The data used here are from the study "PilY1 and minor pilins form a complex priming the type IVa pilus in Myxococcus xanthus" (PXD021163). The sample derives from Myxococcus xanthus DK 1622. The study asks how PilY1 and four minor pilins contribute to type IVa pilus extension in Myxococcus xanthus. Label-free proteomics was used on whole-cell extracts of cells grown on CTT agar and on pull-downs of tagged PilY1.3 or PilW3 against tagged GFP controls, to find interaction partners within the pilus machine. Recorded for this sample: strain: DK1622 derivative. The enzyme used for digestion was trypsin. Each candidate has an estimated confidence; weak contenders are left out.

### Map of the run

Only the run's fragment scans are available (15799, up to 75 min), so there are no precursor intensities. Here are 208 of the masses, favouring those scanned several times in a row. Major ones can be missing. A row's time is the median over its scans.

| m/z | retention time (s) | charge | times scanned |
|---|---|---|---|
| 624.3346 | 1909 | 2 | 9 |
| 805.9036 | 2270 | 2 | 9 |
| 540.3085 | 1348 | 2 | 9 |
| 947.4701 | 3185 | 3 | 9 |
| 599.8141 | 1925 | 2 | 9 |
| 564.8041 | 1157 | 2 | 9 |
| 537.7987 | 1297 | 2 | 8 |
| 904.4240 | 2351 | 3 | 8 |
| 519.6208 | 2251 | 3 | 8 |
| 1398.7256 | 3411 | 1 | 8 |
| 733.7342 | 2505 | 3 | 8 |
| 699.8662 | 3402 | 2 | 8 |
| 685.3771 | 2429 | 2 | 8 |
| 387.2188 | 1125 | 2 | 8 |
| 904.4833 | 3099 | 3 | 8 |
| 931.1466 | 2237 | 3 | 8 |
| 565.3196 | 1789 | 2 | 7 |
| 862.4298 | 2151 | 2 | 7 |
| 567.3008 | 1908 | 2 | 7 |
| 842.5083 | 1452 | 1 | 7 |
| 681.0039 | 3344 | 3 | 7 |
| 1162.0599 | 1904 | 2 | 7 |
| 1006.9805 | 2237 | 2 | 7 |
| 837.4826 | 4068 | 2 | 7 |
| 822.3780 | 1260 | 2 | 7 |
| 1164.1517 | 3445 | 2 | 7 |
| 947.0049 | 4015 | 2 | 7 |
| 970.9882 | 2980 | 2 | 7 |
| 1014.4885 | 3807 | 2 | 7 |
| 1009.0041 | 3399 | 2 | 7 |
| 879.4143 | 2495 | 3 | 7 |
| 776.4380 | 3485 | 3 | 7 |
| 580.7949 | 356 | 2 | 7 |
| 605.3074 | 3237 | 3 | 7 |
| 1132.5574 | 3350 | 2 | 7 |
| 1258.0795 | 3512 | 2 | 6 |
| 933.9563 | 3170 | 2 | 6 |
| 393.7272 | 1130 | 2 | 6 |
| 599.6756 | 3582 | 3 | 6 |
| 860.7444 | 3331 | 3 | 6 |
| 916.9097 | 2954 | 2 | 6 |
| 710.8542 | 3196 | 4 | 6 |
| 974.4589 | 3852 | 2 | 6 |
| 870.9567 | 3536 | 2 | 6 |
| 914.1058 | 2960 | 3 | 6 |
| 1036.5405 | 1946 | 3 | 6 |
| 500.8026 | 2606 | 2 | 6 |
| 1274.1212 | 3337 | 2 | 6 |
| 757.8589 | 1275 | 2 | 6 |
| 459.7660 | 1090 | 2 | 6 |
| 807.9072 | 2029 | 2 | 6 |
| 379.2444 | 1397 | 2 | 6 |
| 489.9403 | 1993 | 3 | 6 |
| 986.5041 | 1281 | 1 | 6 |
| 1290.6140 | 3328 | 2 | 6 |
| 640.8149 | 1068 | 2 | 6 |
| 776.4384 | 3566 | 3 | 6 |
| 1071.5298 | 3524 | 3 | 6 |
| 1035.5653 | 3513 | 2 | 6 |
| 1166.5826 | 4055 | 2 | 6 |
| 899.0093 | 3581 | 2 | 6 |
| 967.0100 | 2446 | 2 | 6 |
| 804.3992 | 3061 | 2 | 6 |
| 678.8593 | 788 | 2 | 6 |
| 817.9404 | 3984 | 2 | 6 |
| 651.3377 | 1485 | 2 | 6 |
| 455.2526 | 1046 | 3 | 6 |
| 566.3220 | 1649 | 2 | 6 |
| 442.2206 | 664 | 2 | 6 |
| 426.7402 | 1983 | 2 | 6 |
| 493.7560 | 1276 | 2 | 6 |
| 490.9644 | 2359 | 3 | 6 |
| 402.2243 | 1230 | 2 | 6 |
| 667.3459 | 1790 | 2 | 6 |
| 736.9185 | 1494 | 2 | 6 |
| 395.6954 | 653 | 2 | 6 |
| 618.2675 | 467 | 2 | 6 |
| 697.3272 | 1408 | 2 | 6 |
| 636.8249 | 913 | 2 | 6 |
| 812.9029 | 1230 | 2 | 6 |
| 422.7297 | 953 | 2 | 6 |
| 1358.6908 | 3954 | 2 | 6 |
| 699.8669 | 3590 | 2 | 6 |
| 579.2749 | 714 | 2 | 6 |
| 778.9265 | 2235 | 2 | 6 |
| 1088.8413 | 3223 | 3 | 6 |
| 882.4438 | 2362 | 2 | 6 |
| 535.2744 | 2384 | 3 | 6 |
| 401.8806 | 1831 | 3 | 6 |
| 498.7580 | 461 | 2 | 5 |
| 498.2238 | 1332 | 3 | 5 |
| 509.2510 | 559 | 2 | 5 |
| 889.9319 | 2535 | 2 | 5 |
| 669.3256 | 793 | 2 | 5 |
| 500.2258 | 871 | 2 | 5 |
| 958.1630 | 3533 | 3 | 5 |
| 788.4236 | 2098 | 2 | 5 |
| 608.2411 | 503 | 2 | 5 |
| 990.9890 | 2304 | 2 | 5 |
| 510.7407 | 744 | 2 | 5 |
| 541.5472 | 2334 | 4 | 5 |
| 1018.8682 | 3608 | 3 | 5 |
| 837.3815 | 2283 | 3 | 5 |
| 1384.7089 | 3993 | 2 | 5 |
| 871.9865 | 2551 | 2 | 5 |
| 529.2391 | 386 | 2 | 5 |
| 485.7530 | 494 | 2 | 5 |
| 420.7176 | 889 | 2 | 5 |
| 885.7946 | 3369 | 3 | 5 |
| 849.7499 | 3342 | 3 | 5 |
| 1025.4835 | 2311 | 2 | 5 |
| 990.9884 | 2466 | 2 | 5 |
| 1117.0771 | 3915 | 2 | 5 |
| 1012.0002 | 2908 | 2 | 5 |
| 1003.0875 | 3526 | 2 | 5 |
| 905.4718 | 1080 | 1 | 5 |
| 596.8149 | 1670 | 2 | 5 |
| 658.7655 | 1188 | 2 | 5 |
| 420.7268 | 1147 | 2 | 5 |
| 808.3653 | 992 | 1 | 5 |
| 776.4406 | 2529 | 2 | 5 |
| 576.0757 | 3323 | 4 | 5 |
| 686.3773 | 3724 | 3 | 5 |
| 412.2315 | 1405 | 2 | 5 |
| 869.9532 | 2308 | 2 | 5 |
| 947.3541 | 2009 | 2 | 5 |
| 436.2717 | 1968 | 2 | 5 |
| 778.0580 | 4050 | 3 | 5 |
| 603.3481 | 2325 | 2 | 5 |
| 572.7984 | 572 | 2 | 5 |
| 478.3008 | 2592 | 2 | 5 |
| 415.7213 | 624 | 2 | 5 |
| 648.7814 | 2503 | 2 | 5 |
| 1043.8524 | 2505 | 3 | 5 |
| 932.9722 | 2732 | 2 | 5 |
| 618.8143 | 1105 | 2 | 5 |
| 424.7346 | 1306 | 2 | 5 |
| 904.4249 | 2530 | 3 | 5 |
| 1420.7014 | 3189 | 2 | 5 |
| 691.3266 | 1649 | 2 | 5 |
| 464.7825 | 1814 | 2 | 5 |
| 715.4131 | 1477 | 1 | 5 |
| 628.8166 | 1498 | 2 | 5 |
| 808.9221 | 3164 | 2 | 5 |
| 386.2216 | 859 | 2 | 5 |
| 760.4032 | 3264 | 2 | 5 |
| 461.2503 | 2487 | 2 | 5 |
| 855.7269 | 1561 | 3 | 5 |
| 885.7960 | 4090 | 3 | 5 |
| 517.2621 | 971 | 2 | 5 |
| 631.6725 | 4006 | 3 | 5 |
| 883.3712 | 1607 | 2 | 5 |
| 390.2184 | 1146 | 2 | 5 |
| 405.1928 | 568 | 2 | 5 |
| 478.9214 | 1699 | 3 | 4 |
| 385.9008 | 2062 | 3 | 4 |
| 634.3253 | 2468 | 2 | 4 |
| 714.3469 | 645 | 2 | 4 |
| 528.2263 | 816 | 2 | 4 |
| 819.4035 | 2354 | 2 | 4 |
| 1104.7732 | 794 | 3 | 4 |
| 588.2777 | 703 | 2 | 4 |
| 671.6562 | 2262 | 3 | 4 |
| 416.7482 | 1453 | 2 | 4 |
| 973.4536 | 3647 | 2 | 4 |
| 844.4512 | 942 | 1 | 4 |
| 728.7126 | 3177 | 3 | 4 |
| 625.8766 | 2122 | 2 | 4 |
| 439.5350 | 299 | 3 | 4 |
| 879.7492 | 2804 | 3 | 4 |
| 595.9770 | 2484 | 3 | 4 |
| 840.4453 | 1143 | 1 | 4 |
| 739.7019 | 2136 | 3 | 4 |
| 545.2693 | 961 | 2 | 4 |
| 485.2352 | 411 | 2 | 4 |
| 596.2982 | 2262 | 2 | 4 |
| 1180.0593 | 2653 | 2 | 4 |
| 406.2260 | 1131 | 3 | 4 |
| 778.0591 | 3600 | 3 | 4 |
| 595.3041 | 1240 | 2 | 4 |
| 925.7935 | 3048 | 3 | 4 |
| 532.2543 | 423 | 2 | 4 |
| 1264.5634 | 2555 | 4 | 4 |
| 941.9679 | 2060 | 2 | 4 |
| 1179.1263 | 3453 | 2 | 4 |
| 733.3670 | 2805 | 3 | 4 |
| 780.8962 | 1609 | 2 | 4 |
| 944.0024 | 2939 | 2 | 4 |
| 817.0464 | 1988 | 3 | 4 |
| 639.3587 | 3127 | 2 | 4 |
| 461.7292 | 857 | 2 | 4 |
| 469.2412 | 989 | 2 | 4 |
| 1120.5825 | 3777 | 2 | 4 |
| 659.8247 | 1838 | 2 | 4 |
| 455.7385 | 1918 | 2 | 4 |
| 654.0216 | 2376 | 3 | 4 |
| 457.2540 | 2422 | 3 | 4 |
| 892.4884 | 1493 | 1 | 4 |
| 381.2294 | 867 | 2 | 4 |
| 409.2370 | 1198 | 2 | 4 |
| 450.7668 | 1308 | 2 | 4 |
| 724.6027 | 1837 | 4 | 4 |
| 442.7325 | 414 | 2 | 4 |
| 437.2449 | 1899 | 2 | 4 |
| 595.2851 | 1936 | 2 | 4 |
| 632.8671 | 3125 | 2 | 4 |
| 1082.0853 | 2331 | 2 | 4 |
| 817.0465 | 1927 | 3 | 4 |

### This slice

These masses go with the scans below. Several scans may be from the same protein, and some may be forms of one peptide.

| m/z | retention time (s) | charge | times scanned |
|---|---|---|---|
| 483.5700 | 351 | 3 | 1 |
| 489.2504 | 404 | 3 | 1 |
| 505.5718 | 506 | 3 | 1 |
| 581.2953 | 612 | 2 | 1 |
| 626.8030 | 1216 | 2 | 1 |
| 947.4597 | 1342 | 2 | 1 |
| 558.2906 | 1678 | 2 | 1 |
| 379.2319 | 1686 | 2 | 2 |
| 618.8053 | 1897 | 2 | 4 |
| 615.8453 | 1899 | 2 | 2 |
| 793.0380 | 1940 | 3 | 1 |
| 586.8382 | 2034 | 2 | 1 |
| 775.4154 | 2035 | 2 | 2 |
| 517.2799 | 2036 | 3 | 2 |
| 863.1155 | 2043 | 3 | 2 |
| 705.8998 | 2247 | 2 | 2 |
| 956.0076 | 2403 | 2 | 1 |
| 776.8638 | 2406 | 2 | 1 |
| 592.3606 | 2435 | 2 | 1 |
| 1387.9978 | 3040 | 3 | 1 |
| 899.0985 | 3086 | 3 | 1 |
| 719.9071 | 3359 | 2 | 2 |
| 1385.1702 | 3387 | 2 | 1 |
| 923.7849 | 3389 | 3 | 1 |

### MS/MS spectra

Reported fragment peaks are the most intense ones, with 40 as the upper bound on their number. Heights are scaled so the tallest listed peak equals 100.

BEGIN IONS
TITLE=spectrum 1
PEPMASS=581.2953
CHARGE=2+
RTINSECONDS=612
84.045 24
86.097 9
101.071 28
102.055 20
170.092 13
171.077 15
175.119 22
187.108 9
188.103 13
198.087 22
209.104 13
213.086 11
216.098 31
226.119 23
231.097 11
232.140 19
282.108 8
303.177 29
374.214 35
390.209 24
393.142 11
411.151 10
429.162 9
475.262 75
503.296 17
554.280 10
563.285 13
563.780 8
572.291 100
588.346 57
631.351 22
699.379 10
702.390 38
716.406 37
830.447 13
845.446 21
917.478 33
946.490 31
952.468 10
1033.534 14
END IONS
Shortlist:
- QSTEQLTAAGR [almost certain, 99%]
Source protein: Uncharacterized protein (MXAN_0656, Q1DEJ9)
Fragment assignments: 175.119 y1, 232.140 y2, 303.177 y3, 374.214 y4, 475.262 y5, 588.346 y6, 716.406 y7, 845.446 y8, 946.490 y9, 1033.534 y10, 216.098 b2, 699.379 y7-NH3, 198.087 b2-H2O, 429.162 b4-NH3, 101.071 a1, 188.103 a2, 572.291 prec-H2O++, 213.086 TE-H2O internal, 231.097 TE internal, 84.045 imm. E-H2O, 86.097 imm. L/I, 102.055 imm. E

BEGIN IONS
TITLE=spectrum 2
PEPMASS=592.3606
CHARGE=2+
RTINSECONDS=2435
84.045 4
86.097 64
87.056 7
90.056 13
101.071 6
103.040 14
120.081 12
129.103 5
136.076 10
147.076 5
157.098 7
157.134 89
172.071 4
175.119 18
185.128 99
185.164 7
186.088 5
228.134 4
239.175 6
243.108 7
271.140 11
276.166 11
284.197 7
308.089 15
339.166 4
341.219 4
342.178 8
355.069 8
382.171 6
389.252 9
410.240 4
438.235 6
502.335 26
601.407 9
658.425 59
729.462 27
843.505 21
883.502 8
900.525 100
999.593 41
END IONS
Shortlist:
- ALVGNAGVLLTR [almost certain, 99%]
Source protein: Diaminopimelate decarboxylase (lysA, Q1CZV7)
Fragment assignments: 175.119 y1, 276.166 y2, 389.252 y3, 502.335 y4, 601.407 y5, 658.425 y6, 729.462 y7, 843.505 y8, 900.525 y9, 999.593 y10, 185.128 b2, 284.197 b3, 341.219 b4, 883.502 y9-NH3, 438.235 b5-NH3, 157.134 a2, 129.103 VG-CO internal, 157.098 VG internal, 172.071 GN internal, 186.088 NA internal, 228.134 AGV internal, 243.108 GNA internal, 271.140 VGN internal, 342.178 VGNA internal, 86.097 imm. L/I, 87.056 imm. N

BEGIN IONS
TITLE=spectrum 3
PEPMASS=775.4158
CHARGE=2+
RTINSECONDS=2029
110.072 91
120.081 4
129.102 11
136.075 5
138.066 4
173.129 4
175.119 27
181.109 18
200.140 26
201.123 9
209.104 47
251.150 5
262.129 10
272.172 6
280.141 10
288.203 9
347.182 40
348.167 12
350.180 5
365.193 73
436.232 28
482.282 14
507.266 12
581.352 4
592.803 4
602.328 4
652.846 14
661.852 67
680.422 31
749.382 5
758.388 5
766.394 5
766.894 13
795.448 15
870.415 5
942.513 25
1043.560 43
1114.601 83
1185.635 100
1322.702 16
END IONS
Shortlist:
- NLHAATFDVVGHLR [almost certain, 99%]
Source protein: Lipoprotein (MXAN_2660, Q1D8Z4)
Fragment assignments: 175.119 y1, 288.203 y2, 482.282 y4, 581.352 y5, 680.422 y6, 795.448 y7, 942.513 y8, 1043.560 y9, 1114.601 y10, 1185.635 y11, 1322.702 y12, 661.852 y12++, 365.193 b3, 436.232 b4, 507.266 b5, 870.415 b8, 652.846 y12-H2O++, 347.182 b3-H2O, 348.167 b3-NH3, 200.140 a2, 766.894 prec-NH3++, 181.109 HA-CO internal, 209.104 HA internal, 251.150 LH internal, 280.141 HAA internal, 110.072 imm. H, 120.081 imm. F

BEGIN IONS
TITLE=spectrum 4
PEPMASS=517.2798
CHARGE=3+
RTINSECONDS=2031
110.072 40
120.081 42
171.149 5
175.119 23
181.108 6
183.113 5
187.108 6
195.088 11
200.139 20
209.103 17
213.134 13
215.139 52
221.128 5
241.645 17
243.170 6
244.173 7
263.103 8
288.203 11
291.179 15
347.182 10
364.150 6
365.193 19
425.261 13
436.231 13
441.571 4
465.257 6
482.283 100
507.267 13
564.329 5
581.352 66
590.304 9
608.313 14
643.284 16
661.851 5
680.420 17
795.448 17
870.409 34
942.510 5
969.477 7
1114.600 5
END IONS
The same neutral mass as scan 3, in a different charge state and at about the same time. The peaks in common include that scan's y2, y4, y5, y6, y7, y8, y10 and y12++.
Shortlist:
- NLHAATFDVVGHLR [almost certain, 99%]
Source protein: Lipoprotein (MXAN_2660, Q1D8Z4)
Fragment assignments: 175.119 y1, 288.203 y2, 425.261 y3, 213.134 y3++, 482.283 y4, 241.645 y4++, 581.352 y5, 291.179 y5++, 680.420 y6, 795.448 y7, 942.510 y8, 1114.600 y10, 661.851 y12++, 441.571 y12+++, 365.193 b3, 436.231 b4, 507.267 b5, 608.313 b6, 870.409 b8, 969.477 b9, 465.257 y4-NH3, 564.329 y5-NH3, 347.182 b3-H2O, 590.304 b6-H2O, 200.139 a2, 181.108 HA-CO internal, 195.088 GH internal, 209.103 HA internal, 263.103 FD internal, 364.150 TFD internal, 110.072 imm. H, 120.081 imm. F

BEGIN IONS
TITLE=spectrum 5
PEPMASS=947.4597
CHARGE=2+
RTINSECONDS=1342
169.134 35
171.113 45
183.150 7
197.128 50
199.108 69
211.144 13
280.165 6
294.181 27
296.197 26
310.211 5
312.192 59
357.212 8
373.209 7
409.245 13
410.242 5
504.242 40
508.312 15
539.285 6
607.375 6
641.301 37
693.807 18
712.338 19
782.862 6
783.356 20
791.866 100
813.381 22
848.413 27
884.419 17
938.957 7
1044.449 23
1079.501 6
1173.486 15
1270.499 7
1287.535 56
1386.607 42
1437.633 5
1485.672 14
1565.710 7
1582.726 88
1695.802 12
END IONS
Shortlist:
- TPLPVVNEC[Carbamidomethyl]ATAHGGQDK [almost certain, 99%]
Source protein: Lipoprotein (MXAN_2660, Q1D8Z4)
Fragment assignments: 504.242 y5, 641.301 y6, 712.338 y7, 813.381 y8, 884.419 y9, 1044.449 y10, 1173.486 y11, 1287.535 y12, 1386.607 y13, 693.807 y13++, 1485.672 y14, 1582.726 y15, 791.866 y15++, 1695.802 y16, 848.413 y16++, 199.108 b2, 312.192 b3, 409.245 b4, 508.312 b5, 607.375 b6, 1270.499 y12-NH3, 1565.710 y15-NH3, 782.862 y15-H2O++, 783.356 y15-NH3++, 294.181 b3-H2O, 171.113 a2, 938.957 prec-NH3++, 169.134 PV-CO internal, 183.150 PL-CO internal, 197.128 PV internal, 211.144 PL internal, 296.197 PVV internal, 310.211 LPV internal, 410.242 PVVN internal, 539.285 PVVNE internal

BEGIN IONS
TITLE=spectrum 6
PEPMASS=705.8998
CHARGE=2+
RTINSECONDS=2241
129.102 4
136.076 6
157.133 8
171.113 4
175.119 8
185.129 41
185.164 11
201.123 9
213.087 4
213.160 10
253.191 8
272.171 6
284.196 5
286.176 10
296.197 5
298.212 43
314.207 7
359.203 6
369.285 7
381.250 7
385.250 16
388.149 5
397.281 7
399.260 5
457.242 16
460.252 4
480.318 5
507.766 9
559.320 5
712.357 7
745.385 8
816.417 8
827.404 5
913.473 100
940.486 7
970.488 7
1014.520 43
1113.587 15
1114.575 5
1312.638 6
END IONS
Shortlist:
- LALVTPAGEVTPSR [almost certain, 99%]
Source protein: Lipoprotein (MXAN_4632, Q1D3H5)
Fragment assignments: 175.119 y1, 359.203 y3, 460.252 y4, 559.320 y5, 745.385 y7, 816.417 y8, 913.473 y9, 457.242 y9++, 1014.520 y10, 507.766 y10++, 1113.587 y11, 185.129 b2, 298.212 b3, 397.281 b4, 480.318 b5-H2O, 157.133 a2, 369.285 a4, 185.164 LV-CO internal, 201.123 VT internal, 213.160 LV internal, 284.196 ALV internal, 296.197 LVT-H2O internal, 314.207 LVT internal

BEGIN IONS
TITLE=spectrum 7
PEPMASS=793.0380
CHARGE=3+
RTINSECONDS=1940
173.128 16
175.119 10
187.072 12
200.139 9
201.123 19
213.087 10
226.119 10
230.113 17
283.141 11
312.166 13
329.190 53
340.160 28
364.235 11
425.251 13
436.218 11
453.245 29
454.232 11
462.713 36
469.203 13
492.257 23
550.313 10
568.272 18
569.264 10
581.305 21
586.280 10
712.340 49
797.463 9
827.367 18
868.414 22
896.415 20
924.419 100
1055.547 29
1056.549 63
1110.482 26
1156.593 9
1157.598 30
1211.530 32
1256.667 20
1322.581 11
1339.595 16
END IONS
Shortlist:
- VGENSVPGANIQTGEPDGYYPGR [highly likely, 90%]
Source protein: Lipoprotein (MXAN_2660, Q1D8Z4)
Fragment assignments: 175.119 y1, 329.190 y3, 492.257 y4, 712.340 y6, 827.367 y7, 924.419 y8, 462.713 y8++, 1110.482 y10, 1211.530 y11, 1339.595 y12, 896.415 y17++, 586.280 b6, 312.166 y3-NH3, 469.203 b5-H2O, 568.272 b6-H2O, 187.072 GE internal, 213.087 PD internal, 226.119 PGA internal, 230.113 QT internal, 340.160 PGAN internal, 453.245 PGANI internal, 581.305 PGANIQ internal

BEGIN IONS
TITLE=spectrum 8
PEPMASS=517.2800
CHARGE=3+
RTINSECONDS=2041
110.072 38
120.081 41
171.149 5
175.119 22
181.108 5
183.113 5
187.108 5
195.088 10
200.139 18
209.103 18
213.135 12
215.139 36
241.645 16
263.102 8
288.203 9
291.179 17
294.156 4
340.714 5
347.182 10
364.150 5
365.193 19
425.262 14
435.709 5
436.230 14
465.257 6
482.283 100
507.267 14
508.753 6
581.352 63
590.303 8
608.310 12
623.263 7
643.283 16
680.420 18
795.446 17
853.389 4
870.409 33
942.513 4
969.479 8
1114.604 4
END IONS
The same precursor as scan 4 and at about the same time. The peaks in common include scan 4's y4, y4++, y5, y5++, y6, y7, y8 and y10.
Shortlist:
- NLHAATFDVVGHLR [almost certain, 99%]
Source protein: Lipoprotein (MXAN_2660, Q1D8Z4)
Fragment assignments: 175.119 y1, 288.203 y2, 425.262 y3, 213.135 y3++, 482.283 y4, 241.645 y4++, 581.352 y5, 291.179 y5++, 680.420 y6, 340.714 y6++, 795.446 y7, 942.513 y8, 1114.604 y10, 365.193 b3, 436.230 b4, 507.267 b5, 608.310 b6, 870.409 b8, 435.709 b8++, 969.479 b9, 465.257 y4-NH3, 347.182 b3-H2O, 590.303 b6-H2O, 853.389 b8-NH3, 200.139 a2, 181.108 HA-CO internal, 195.088 GH internal, 209.103 HA internal, 263.102 FD internal, 294.156 VGH internal, 364.150 TFD internal, 110.072 imm. H, 120.081 imm. F

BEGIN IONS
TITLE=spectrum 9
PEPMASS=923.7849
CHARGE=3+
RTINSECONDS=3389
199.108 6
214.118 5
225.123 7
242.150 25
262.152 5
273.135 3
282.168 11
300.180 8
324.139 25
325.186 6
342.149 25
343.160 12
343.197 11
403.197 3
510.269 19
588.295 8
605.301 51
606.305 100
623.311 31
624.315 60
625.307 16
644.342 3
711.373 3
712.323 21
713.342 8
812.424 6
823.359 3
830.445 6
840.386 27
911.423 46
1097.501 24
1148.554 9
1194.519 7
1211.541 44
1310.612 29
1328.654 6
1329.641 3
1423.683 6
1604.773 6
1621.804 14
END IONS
Shortlist:
- IQTFTASVNADPTIVNWAQSDTFSR [almost certain, 99%]
Source protein: Lipoprotein (MXAN_2660, Q1D8Z4)
Fragment assignments: 262.152 y2, 510.269 y4, 712.323 y6, 840.386 y7, 911.423 y8, 1097.501 y9, 1211.541 y10, 1310.612 y11, 1423.683 y12, 1621.804 y14, 1328.654 y24++, 242.150 b2, 343.197 b3, 1148.554 b11, 823.359 y7-NH3, 1194.519 y10-NH3, 1604.773 y14-NH3, 225.123 b2-NH3, 325.186 b3-H2O, 644.342 b6-H2O, 830.445 b8-H2O, 1329.641 b13-NH3, 199.108 PT internal, 214.118 VN internal

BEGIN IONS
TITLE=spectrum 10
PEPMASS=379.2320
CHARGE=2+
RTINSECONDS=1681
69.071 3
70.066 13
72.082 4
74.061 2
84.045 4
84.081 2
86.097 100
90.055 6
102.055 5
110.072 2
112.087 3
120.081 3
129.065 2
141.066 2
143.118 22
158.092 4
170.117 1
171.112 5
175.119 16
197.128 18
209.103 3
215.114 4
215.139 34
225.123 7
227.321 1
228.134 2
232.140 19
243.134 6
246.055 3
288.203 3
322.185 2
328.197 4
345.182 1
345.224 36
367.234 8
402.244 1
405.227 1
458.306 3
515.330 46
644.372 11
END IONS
Shortlist:
- ELGIIGR [highly likely, 85%]
Fragment assignments: 175.119 y1, 232.140 y2, 345.224 y3, 458.306 y4, 515.330 y5, 243.134 b2, 158.092 y1-NH3, 215.114 y2-NH3, 328.197 y3-NH3, 225.123 b2-H2O, 102.055 a1, 215.139 a2, 143.118 LG-CO internal, 171.112 LG internal, 84.045 imm. E-H2O, 86.097 imm. L/I, 112.087 imm. R-NH3

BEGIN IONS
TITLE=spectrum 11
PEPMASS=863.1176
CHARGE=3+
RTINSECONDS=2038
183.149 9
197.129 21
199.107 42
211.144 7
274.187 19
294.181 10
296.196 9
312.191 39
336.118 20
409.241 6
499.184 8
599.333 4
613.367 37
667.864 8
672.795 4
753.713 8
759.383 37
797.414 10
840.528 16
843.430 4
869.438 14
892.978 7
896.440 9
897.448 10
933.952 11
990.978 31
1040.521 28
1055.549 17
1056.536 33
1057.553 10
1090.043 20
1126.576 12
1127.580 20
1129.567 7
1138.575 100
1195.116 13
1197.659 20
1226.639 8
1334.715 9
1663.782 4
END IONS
Against scan 5, this peptide measures about 693.43 Da heavier. Shared peaks include scan 5's b2, b3 and b4. Moved by the same mass, divided by the ion's charge: that scan's y5 to 1197.659 (y11 here), y6 to 1334.715 (y12 here), y13++ to 1040.521 (y19++ here), y15++ to 1138.575 (y21++ here), y16++ to 1195.116 (y22++ here).
Shortlist:
- TPLPVVNEC[Carbamidomethyl]ATAHGGQDKVPLEVR [almost certain, 99%]
Source protein: Lipoprotein (MXAN_2660, Q1D8Z4)
Fragment assignments: 274.187 y2, 613.367 y5, 840.528 y7, 1197.659 y11, 599.333 y11++, 1334.715 y12, 667.864 y12++, 869.438 y16++, 933.952 y17++, 990.978 y18++, 1040.521 y19++, 1090.043 y20++, 1138.575 y21++, 759.383 y21+++, 1195.116 y22++, 199.107 b2, 312.191 b3, 409.241 b4, 1129.567 y21-H2O++, 294.181 b3-H2O, 183.149 PL-CO internal, 197.129 PV internal, 211.144 PL internal, 296.196 PVV internal

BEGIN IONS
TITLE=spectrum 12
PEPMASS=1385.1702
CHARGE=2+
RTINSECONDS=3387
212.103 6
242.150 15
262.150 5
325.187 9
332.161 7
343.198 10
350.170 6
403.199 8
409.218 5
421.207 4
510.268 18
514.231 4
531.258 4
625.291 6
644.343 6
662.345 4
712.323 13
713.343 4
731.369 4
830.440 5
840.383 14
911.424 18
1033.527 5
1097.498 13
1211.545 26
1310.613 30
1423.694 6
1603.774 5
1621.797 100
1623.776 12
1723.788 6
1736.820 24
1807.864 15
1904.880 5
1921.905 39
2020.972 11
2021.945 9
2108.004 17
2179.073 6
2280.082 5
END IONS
Same neutral mass as scan 9, in a different charge state and at about the same time. The peaks in common include scan 9's y6, y7, y8, y9, y10, y11, y12 and y14.
Shortlist:
- IQTFTASVNADPTIVNWAQSDTFSR [almost certain, 99%]
Source protein: Lipoprotein (MXAN_2660, Q1D8Z4)
Fragment assignments: 262.150 y2, 409.218 y3, 510.268 y4, 625.291 y5, 712.323 y6, 840.383 y7, 911.424 y8, 1097.498 y9, 1211.545 y10, 1310.613 y11, 1423.694 y12, 1621.797 y14, 1736.820 y15, 1807.864 y16, 1921.905 y17, 2020.972 y18, 2108.004 y19, 2280.082 y21, 242.150 b2, 343.198 b3, 662.345 b6, 1033.527 b10, 1603.774 y14-H2O, 1904.880 y17-NH3, 325.187 b3-H2O, 644.343 b6-H2O, 731.369 b7-H2O, 830.440 b8-H2O, 332.161 TFT-H2O internal, 350.170 TFT internal, 421.207 TFTA internal

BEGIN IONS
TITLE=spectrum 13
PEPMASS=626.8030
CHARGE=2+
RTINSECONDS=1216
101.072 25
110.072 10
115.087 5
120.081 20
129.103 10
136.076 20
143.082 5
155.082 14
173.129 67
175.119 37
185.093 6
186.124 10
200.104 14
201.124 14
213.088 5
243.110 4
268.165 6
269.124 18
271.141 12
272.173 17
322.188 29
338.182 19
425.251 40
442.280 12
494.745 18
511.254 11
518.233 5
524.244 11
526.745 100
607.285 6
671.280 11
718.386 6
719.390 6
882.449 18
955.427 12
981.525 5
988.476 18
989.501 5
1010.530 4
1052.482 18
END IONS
Shortlist:
- TVPGNLM[Oxidation]GEYR [almost certain, 99%]
Source protein: Lipoprotein (MXAN_2660, Q1D8Z4)
Fragment assignments: 175.119 y1, 338.182 y2, 524.244 y4, 671.280 y5, 955.427 y8, 1052.482 y9, 526.745 y9++, 201.124 b2, 607.285 y5-CH4SO, 494.745 y9-CH4SO++, 518.233 y9-NH3++, 173.129 a2, 155.082 PG internal, 269.124 PGN internal, 136.076 imm. Y

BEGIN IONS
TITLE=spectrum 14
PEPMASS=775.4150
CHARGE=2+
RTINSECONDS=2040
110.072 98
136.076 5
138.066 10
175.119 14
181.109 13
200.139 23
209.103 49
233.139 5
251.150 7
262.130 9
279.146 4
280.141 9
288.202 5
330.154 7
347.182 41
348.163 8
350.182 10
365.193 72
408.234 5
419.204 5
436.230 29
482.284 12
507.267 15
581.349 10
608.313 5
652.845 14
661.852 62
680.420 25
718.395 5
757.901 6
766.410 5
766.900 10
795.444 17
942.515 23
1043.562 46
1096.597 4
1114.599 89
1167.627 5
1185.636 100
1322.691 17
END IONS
Same precursor as scan 3 and at about the same time. Shared peaks include scan 3's y6, y7, y8, y9, y10, y11, y12 and y12++.
Shortlist:
- NLHAATFDVVGHLR [almost certain, 99%]
Source protein: Lipoprotein (MXAN_2660, Q1D8Z4)
Fragment assignments: 175.119 y1, 288.202 y2, 482.284 y4, 581.349 y5, 680.420 y6, 795.444 y7, 942.515 y8, 1043.562 y9, 1114.599 y10, 1185.636 y11, 1322.691 y12, 661.852 y12++, 718.395 y13++, 365.193 b3, 436.230 b4, 507.267 b5, 608.313 b6, 408.234 y3-NH3, 1096.597 y10-H2O, 1167.627 y11-H2O, 652.845 y12-H2O++, 347.182 b3-H2O, 348.163 b3-NH3, 419.204 b4-NH3, 200.139 a2, 766.410 prec-H2O++, 766.900 prec-NH3++, 181.109 HA-CO internal, 209.103 HA internal, 251.150 LH internal, 280.141 HAA internal, 110.072 imm. H

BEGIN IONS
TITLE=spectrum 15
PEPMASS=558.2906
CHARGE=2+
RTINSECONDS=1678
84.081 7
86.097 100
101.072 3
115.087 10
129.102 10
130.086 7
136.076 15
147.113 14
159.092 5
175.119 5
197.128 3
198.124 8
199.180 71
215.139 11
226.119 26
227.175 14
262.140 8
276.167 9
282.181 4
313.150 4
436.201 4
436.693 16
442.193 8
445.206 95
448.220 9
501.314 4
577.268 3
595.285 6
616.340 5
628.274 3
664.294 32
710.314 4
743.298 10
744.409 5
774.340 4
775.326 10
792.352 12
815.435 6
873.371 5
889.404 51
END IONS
Shortlist:
- LLPQSEWDK [almost certain, 99%]
Source protein: Lipoprotein (MXAN_2660, Q1D8Z4)
Fragment assignments: 147.113 y1, 262.140 y2, 448.220 y3, 577.268 y4, 664.294 y5, 792.352 y6, 889.404 y7, 445.206 y7++, 227.175 b2, 129.102 y1-H2O, 130.086 y1-NH3, 774.340 y6-H2O, 775.326 y6-NH3, 436.201 y7-H2O++, 436.693 y7-NH3++, 199.180 a2, 198.124 PQ-CO internal, 226.119 PQ internal, 313.150 PQS internal, 442.193 PQSE internal, 628.274 PQSEW internal, 743.298 PQSEWD internal, 84.081 imm. K-NH3, 86.097 imm. L/I, 101.072 imm. Q, 159.092 imm. W

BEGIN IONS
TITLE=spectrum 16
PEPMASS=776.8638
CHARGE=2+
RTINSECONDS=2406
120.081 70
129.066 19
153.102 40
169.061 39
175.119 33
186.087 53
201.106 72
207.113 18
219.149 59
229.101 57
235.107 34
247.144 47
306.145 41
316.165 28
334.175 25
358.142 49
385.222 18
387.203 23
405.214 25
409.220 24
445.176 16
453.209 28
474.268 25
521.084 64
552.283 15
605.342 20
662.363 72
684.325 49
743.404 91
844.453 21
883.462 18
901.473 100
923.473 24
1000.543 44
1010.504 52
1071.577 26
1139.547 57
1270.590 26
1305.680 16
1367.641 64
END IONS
Shortlist:
- GQPMESFNGPVSFR [almost certain, 99%]
Source protein: Lipoprotein (MXAN_2660, Q1D8Z4)
Fragment assignments: 175.119 y1, 409.220 y3, 605.342 y5, 662.363 y6, 923.473 y8, 1010.504 y9, 1139.547 y10, 1270.590 y11, 1367.641 y12, 684.325 y12++, 186.087 b2, 169.061 b2-NH3, 358.142 PME internal, 445.176 PMES internal, 120.081 imm. F
Apparently also in the isolation window: VFSFAVGTPTAAQQK (2+), giving 247.144 b2, 334.175 b3, 474.268 y4, 552.283 b5, 743.404 y7, 844.453 y8, 901.473 y9, 1000.543 y10, 1071.577 y11, 1305.680 y13

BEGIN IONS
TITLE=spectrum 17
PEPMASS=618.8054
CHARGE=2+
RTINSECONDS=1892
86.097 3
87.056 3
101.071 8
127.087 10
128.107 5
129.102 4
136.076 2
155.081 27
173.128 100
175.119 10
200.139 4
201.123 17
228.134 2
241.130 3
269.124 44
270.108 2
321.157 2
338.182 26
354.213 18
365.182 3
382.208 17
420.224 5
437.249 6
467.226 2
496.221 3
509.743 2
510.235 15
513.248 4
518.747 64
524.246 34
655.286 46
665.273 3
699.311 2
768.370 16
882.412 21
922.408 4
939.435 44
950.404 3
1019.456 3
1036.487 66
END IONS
Compared with scan 13, the neutral mass is about 16.00 Da lighter. The peaks in common include that scan's b2, y1, y2 and y4. Shifted by that mass, divided by the ion's charge: that scan's y5 to 655.286, y8 to 939.435, y9 to 1036.487, y9++ to 518.747.
Shortlist:
- TVPGNLMGEYR [almost certain, 99%]
Source protein: Lipoprotein (MXAN_2660, Q1D8Z4)
Fragment assignments: 175.119 y1, 338.182 y2, 467.226 y3, 524.246 y4, 655.286 y5, 768.370 y6, 882.412 y7, 939.435 y8, 1036.487 y9, 518.747 y9++, 201.123 b2, 321.157 y2-NH3, 922.408 y8-NH3, 1019.456 y9-NH3, 509.743 y9-H2O++, 510.235 y9-NH3++, 173.128 a2, 127.087 PG-CO internal, 155.081 PG internal, 200.139 NL-CO internal, 228.134 NL internal, 269.124 PGN internal, 382.208 PGNL internal, 513.248 PGNLM internal, 86.097 imm. L/I, 87.056 imm. N, 136.076 imm. Y

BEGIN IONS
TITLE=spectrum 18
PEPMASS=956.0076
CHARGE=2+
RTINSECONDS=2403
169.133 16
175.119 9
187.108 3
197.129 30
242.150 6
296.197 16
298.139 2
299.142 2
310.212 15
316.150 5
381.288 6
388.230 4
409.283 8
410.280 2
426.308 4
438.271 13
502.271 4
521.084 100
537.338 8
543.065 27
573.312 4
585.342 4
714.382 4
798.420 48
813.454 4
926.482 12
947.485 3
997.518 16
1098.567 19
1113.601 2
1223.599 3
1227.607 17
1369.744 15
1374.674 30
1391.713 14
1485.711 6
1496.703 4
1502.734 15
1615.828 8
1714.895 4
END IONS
Shortlist:
- VPVLQFETAQPQANNVR [almost certain, 99%]
Source protein: Uncharacterized protein (MXAN_0656, Q1DEJ9)
Fragment assignments: 175.119 y1, 388.230 y3, 502.271 y4, 573.312 y5, 798.420 y7, 926.482 y8, 997.518 y9, 1098.567 y10, 1227.607 y11, 1374.674 y12, 1502.734 y13, 1615.828 y14, 1714.895 y15, 197.129 b2, 296.197 b3, 409.283 b4, 537.338 b5, 813.454 b7, 1113.601 b10, 1485.711 y13-NH3, 169.133 a2, 381.288 a4, 947.485 prec-NH3++, 242.150 LQ internal, 310.212 PVL internal, 438.271 PVLQ internal, 585.342 PVLQF internal, 714.382 PVLQFE internal

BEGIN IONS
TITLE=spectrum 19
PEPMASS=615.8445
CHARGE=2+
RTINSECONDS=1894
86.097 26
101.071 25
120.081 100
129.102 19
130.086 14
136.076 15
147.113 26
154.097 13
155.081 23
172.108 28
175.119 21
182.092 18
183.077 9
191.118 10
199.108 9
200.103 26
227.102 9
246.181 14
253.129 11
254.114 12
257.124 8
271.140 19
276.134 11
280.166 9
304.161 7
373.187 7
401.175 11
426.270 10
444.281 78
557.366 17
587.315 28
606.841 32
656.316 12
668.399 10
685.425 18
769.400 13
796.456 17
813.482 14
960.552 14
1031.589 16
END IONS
Shortlist:
- QAAFQQLPTVK [almost certain, 99%]
Source protein: Lipoprotein (MXAN_4632, Q1D3H5)
Fragment assignments: 147.113 y1, 246.181 y2, 444.281 y4, 557.366 y5, 685.425 y6, 813.482 y7, 960.552 y8, 1031.589 y9, 200.103 b2, 271.140 b3, 129.102 y1-H2O, 130.086 y1-NH3, 426.270 y4-H2O, 668.399 y6-NH3, 796.456 y7-NH3, 182.092 b2-H2O, 183.077 b2-NH3, 253.129 b3-H2O, 254.114 b3-NH3, 656.316 b6-H2O, 769.400 b7-H2O, 101.071 a1, 172.108 a2, 606.841 prec-H2O++, 199.108 PT internal, 257.124 QQ internal, 276.134 FQ internal, 86.097 imm. L/I, 120.081 imm. F

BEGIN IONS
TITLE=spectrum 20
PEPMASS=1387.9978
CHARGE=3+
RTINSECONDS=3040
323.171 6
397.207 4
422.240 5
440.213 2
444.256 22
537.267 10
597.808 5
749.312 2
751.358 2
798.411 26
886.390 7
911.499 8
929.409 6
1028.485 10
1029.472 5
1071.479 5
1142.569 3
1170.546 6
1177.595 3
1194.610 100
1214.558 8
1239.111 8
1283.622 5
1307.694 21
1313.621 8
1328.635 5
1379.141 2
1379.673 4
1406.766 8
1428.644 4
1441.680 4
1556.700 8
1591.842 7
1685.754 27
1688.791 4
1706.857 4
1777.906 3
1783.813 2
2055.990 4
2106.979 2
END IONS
Shortlist:
- SGQLYGDAHVWVQDEPPQVDYADGQVIPGELPQEPATR [highly likely, 90%]
Source protein: Lipoprotein (MXAN_2660, Q1D8Z4)
Fragment assignments: 444.256 y4, 798.411 y7, 911.499 y8, 1194.610 y11, 597.808 y11++, 1307.694 y12, 1406.766 y13, 1591.842 y15, 1706.857 y16, 1777.906 y17, 2055.990 y19, 1239.111 y23++, 929.409 b9, 1028.485 b10, 1214.558 b11, 1313.621 b12, 1441.680 b13, 1556.700 b14, 1685.754 b15, 2106.979 b19, 1177.595 y11-NH3, 323.171 PPQ internal, 397.207 IPGE internal, 422.240 PPQV internal, 440.213 PQVD internal, 537.267 PPQVD internal

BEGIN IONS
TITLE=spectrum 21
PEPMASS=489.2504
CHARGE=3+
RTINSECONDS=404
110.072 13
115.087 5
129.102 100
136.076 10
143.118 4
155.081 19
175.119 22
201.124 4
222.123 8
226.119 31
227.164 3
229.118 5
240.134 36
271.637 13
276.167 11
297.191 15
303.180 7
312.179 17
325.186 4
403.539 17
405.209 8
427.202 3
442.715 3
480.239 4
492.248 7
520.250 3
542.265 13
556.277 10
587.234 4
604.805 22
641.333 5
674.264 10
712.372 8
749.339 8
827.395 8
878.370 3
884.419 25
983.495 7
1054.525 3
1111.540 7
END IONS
Shortlist:
- EKPGAVGDAVHETR [almost certain, 99%]
Source protein: Iron-sulfur cluster-binding protein, Rieske family (MXAN_0981, Q1DDN1)
Fragment assignments: 175.119 y1, 276.167 y2, 405.209 y3, 542.265 y4, 271.637 y4++, 641.333 y5, 712.372 y6, 827.395 y7, 884.419 y8, 442.715 y8++, 983.495 y9, 492.248 y9++, 1054.525 y10, 1111.540 y11, 556.277 y11++, 604.805 y12++, 403.539 y12+++, 240.134 b2-H2O, 155.081 PG internal, 226.119 PGA internal, 325.186 PGAV internal, 110.072 imm. H

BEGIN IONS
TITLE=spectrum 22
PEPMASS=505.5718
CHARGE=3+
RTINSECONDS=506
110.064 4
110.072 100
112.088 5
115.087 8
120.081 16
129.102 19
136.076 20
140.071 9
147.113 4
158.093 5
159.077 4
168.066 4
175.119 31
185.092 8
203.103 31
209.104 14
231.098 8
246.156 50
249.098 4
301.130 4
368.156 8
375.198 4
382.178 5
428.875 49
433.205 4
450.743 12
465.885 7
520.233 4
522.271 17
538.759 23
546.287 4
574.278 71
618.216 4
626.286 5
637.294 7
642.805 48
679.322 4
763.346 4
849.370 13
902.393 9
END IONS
Shortlist:
- TEHAARPDDFEAR [almost certain, 99%]
Source protein: Long-chain-fatty-acid--CoA ligase (MXAN_2959, Q1D855)
Fragment assignments: 175.119 y1, 246.156 y2, 375.198 y3, 522.271 y4, 637.294 y5, 849.370 y7, 538.759 y9++, 574.278 y10++, 642.805 y11++, 428.875 y11+++, 231.098 b2, 368.156 b3, 158.093 y1-NH3, 203.103 a2, 209.104 HA internal, 110.072 imm. H, 112.088 imm. R-NH3, 120.081 imm. F

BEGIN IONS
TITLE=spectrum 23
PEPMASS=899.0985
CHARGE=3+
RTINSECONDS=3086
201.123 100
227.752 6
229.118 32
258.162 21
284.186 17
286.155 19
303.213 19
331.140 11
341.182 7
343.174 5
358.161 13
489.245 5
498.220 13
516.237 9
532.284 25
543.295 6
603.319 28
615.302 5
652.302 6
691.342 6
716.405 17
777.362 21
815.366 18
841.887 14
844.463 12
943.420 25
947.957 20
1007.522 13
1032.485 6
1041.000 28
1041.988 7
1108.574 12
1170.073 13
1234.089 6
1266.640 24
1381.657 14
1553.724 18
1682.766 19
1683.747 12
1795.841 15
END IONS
Shortlist:
- DIETGVWVLEGDDGTTYQLAGGDRK [almost certain, 99%]
Source protein: Uncharacterized protein (MXAN_3286, Q1D788)
Fragment assignments: 303.213 y2, 532.284 y5, 603.319 y6, 716.405 y7, 844.463 y8, 1007.522 y9, 1108.574 y10, 1266.640 y12, 1381.657 y13, 691.342 y13++, 1553.724 y15, 777.362 y15++, 1682.766 y16, 841.887 y16++, 1795.841 y17, 947.957 y18++, 1041.000 y19++, 1234.089 y23++, 229.118 b2, 358.161 b3, 516.237 b5, 615.302 b6, 1032.485 y19-NH3++, 498.220 b5-H2O, 201.123 a2, 258.162 VW-CO internal, 286.155 VW internal, 343.174 GVW internal
Apparently also in the isolation window: FNSVEEVRDTFGEAAVQYYEQGR (3+), giving 489.245 y4, 652.302 y5, 815.366 y6, 943.420 y7

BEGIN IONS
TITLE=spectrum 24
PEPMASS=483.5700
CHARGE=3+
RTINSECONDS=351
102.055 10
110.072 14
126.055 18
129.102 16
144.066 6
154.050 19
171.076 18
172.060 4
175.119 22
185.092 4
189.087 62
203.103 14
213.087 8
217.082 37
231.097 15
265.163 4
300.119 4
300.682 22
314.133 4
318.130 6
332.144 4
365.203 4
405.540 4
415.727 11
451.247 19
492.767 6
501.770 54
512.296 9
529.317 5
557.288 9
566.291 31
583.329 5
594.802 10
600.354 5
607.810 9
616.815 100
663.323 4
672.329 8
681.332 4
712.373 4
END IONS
Shortlist:
- SETETATEAPTRR [almost certain, 99%]
Source protein: Uncharacterized protein (MXAN_0656, Q1DEJ9)
Fragment assignments: 175.119 y1, 529.317 y4, 265.163 y4++, 600.354 y5, 300.682 y5++, 365.203 y6++, 415.727 y7++, 451.247 y8++, 501.770 y9++, 566.291 y10++, 616.815 y11++, 681.332 y12++, 217.082 b2, 318.130 b3, 512.296 y4-NH3, 583.329 y5-NH3, 712.373 y6-NH3, 492.767 y9-H2O++, 557.288 y10-H2O++, 607.810 y11-H2O++, 672.329 y12-H2O++, 300.119 b3-H2O, 189.087 a2, 203.103 ET-CO internal, 213.087 ET-H2O internal, 231.097 ET internal, 314.133 TET-H2O internal, 332.144 TET internal, 102.055 imm. E

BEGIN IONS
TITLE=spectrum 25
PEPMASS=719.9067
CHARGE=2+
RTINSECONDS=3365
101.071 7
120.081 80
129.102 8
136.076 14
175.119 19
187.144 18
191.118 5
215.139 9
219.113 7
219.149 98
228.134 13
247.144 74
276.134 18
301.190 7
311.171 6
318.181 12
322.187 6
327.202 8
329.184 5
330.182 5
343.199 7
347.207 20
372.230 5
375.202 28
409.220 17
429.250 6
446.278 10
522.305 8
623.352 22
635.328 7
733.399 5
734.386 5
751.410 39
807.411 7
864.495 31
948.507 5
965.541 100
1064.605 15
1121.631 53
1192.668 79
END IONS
Shortlist:
- VFAGVTLQTLSFR [almost certain, 99%]
Source protein: Lipoprotein (MXAN_4632, Q1D3H5)
Fragment assignments: 175.119 y1, 322.187 y2, 409.220 y3, 522.305 y4, 623.352 y5, 751.410 y6, 864.495 y7, 965.541 y8, 1064.605 y9, 1121.631 y10, 1192.668 y11, 247.144 b2, 318.181 b3, 375.202 b4, 733.399 y6-H2O, 734.386 y6-NH3, 948.507 y8-NH3, 219.149 a2, 347.207 a4, 187.144 TL-CO internal, 191.118 FA-CO internal, 215.139 TL internal, 219.113 FA internal, 228.134 AGV internal, 276.134 FAG internal, 329.184 AGVT internal, 343.199 TLQ internal, 101.071 imm. Q, 120.081 imm. F

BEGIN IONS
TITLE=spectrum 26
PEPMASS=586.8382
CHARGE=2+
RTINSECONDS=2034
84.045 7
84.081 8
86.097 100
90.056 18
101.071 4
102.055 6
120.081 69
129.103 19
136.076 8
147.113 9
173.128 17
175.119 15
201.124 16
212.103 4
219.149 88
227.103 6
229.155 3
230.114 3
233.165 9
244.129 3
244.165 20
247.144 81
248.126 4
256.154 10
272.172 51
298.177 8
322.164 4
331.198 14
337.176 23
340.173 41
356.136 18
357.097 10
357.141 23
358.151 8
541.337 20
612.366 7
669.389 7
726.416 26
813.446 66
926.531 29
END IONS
Shortlist:
- VFISGGAPLSPK [almost certain, 99%]
Source protein: Long-chain-fatty-acid--CoA ligase (MXAN_2959, Q1D855)
Fragment assignments: 147.113 y1, 244.165 y2, 331.198 y3, 541.337 y5, 612.366 y6, 669.389 y7, 726.416 y8, 813.446 y9, 926.531 y10, 247.144 b2, 129.103 y1-H2O, 298.177 y6-NH3++, 219.149 a2, 173.128 IS-CO internal, 201.124 IS internal, 84.081 imm. K-NH3, 86.097 imm. L/I, 120.081 imm. F

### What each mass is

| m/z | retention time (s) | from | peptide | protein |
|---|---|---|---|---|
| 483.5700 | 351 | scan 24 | SETETATEAPTRR | Uncharacterized protein (Q1DEJ9) |
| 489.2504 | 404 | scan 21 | EKPGAVGDAVHETR | Iron-sulfur cluster-binding protein, Rieske family (Q1DDN1) |
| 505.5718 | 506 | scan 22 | TEHAARPDDFEAR | Long-chain-fatty-acid--CoA ligase (Q1D855) |
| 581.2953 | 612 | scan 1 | QSTEQLTAAGR | Uncharacterized protein (Q1DEJ9) |
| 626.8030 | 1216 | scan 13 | TVPGNLM[Oxidation]GEYR | Lipoprotein (Q1D8Z4) |
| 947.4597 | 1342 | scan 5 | TPLPVVNEC[Carbamidomethyl]ATAHGGQDK | Lipoprotein (Q1D8Z4) |
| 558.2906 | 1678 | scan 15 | LLPQSEWDK | Lipoprotein (Q1D8Z4) |
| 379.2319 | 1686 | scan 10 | ELGIIGR | - |
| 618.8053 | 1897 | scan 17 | TVPGNLMGEYR | Lipoprotein (Q1D8Z4) |
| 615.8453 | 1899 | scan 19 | QAAFQQLPTVK | Lipoprotein (Q1D3H5) |
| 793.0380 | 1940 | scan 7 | VGENSVPGANIQTGEPDGYYPGR | Lipoprotein (Q1D8Z4) |
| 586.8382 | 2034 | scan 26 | VFISGGAPLSPK | Long-chain-fatty-acid--CoA ligase (Q1D855) |
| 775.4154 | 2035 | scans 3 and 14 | NLHAATFDVVGHLR | Lipoprotein (Q1D8Z4) |
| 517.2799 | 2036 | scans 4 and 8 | NLHAATFDVVGHLR | Lipoprotein (Q1D8Z4) |
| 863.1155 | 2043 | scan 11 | TPLPVVNEC[Carbamidomethyl]ATAHGGQDKVPLEVR | Lipoprotein (Q1D8Z4) |
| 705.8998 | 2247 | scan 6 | LALVTPAGEVTPSR | Lipoprotein (Q1D3H5) |
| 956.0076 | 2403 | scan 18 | VPVLQFETAQPQANNVR | Uncharacterized protein (Q1DEJ9) |
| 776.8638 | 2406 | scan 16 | GQPMESFNGPVSFR | Lipoprotein (Q1D8Z4) |
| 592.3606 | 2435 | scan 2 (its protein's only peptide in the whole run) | ALVGNAGVLLTR | lysA (rests on one peptide) |
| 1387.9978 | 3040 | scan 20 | SGQLYGDAHVWVQDEPPQVDYADGQVIPGELPQEPATR | Lipoprotein (Q1D8Z4) |
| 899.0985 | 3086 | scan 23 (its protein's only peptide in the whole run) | DIETGVWVLEGDDGTTYQLAGGDRK | Uncharacterized protein (Q1D788) (rests on one peptide) |
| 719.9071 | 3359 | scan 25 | VFAGVTLQTLSFR | Lipoprotein (Q1D3H5) |
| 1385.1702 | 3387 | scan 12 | IQTFTASVNADPTIVNWAQSDTFSR | Lipoprotein (Q1D8Z4) |
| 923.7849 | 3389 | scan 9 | IQTFTASVNADPTIVNWAQSDTFSR | Lipoprotein (Q1D8Z4) |

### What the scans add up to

- Scans 1, 18 and 24: 3 peptides of Uncharacterized protein (MXAN_0656, Q1DEJ9). These scans cover residues 121-133, 230-240 and 411-427 of its 477 residues.
- Scans 3, 4, 5, 7, 8, 9, 11, 12, 13, 14, 15, 16, 17 and 20: 9 peptides of Lipoprotein (MXAN_2660, Q1D8Z4). These scans cover residues 43-66, 93-117, 134-171, 257-279, 329-337, 484-508 and 604-617 of its 656 residues.
- Scans 6, 19 and 25: 3 peptides of Lipoprotein (MXAN_4632, Q1D3H5). These scans cover residues 62-74, 81-91 and 132-145 of its 210 residues.
- Scans 22 and 26: 2 peptides of Long-chain-fatty-acid--CoA ligase (MXAN_2959, Q1D855). These scans cover residues 176-188 and 364-375 of its 620 residues.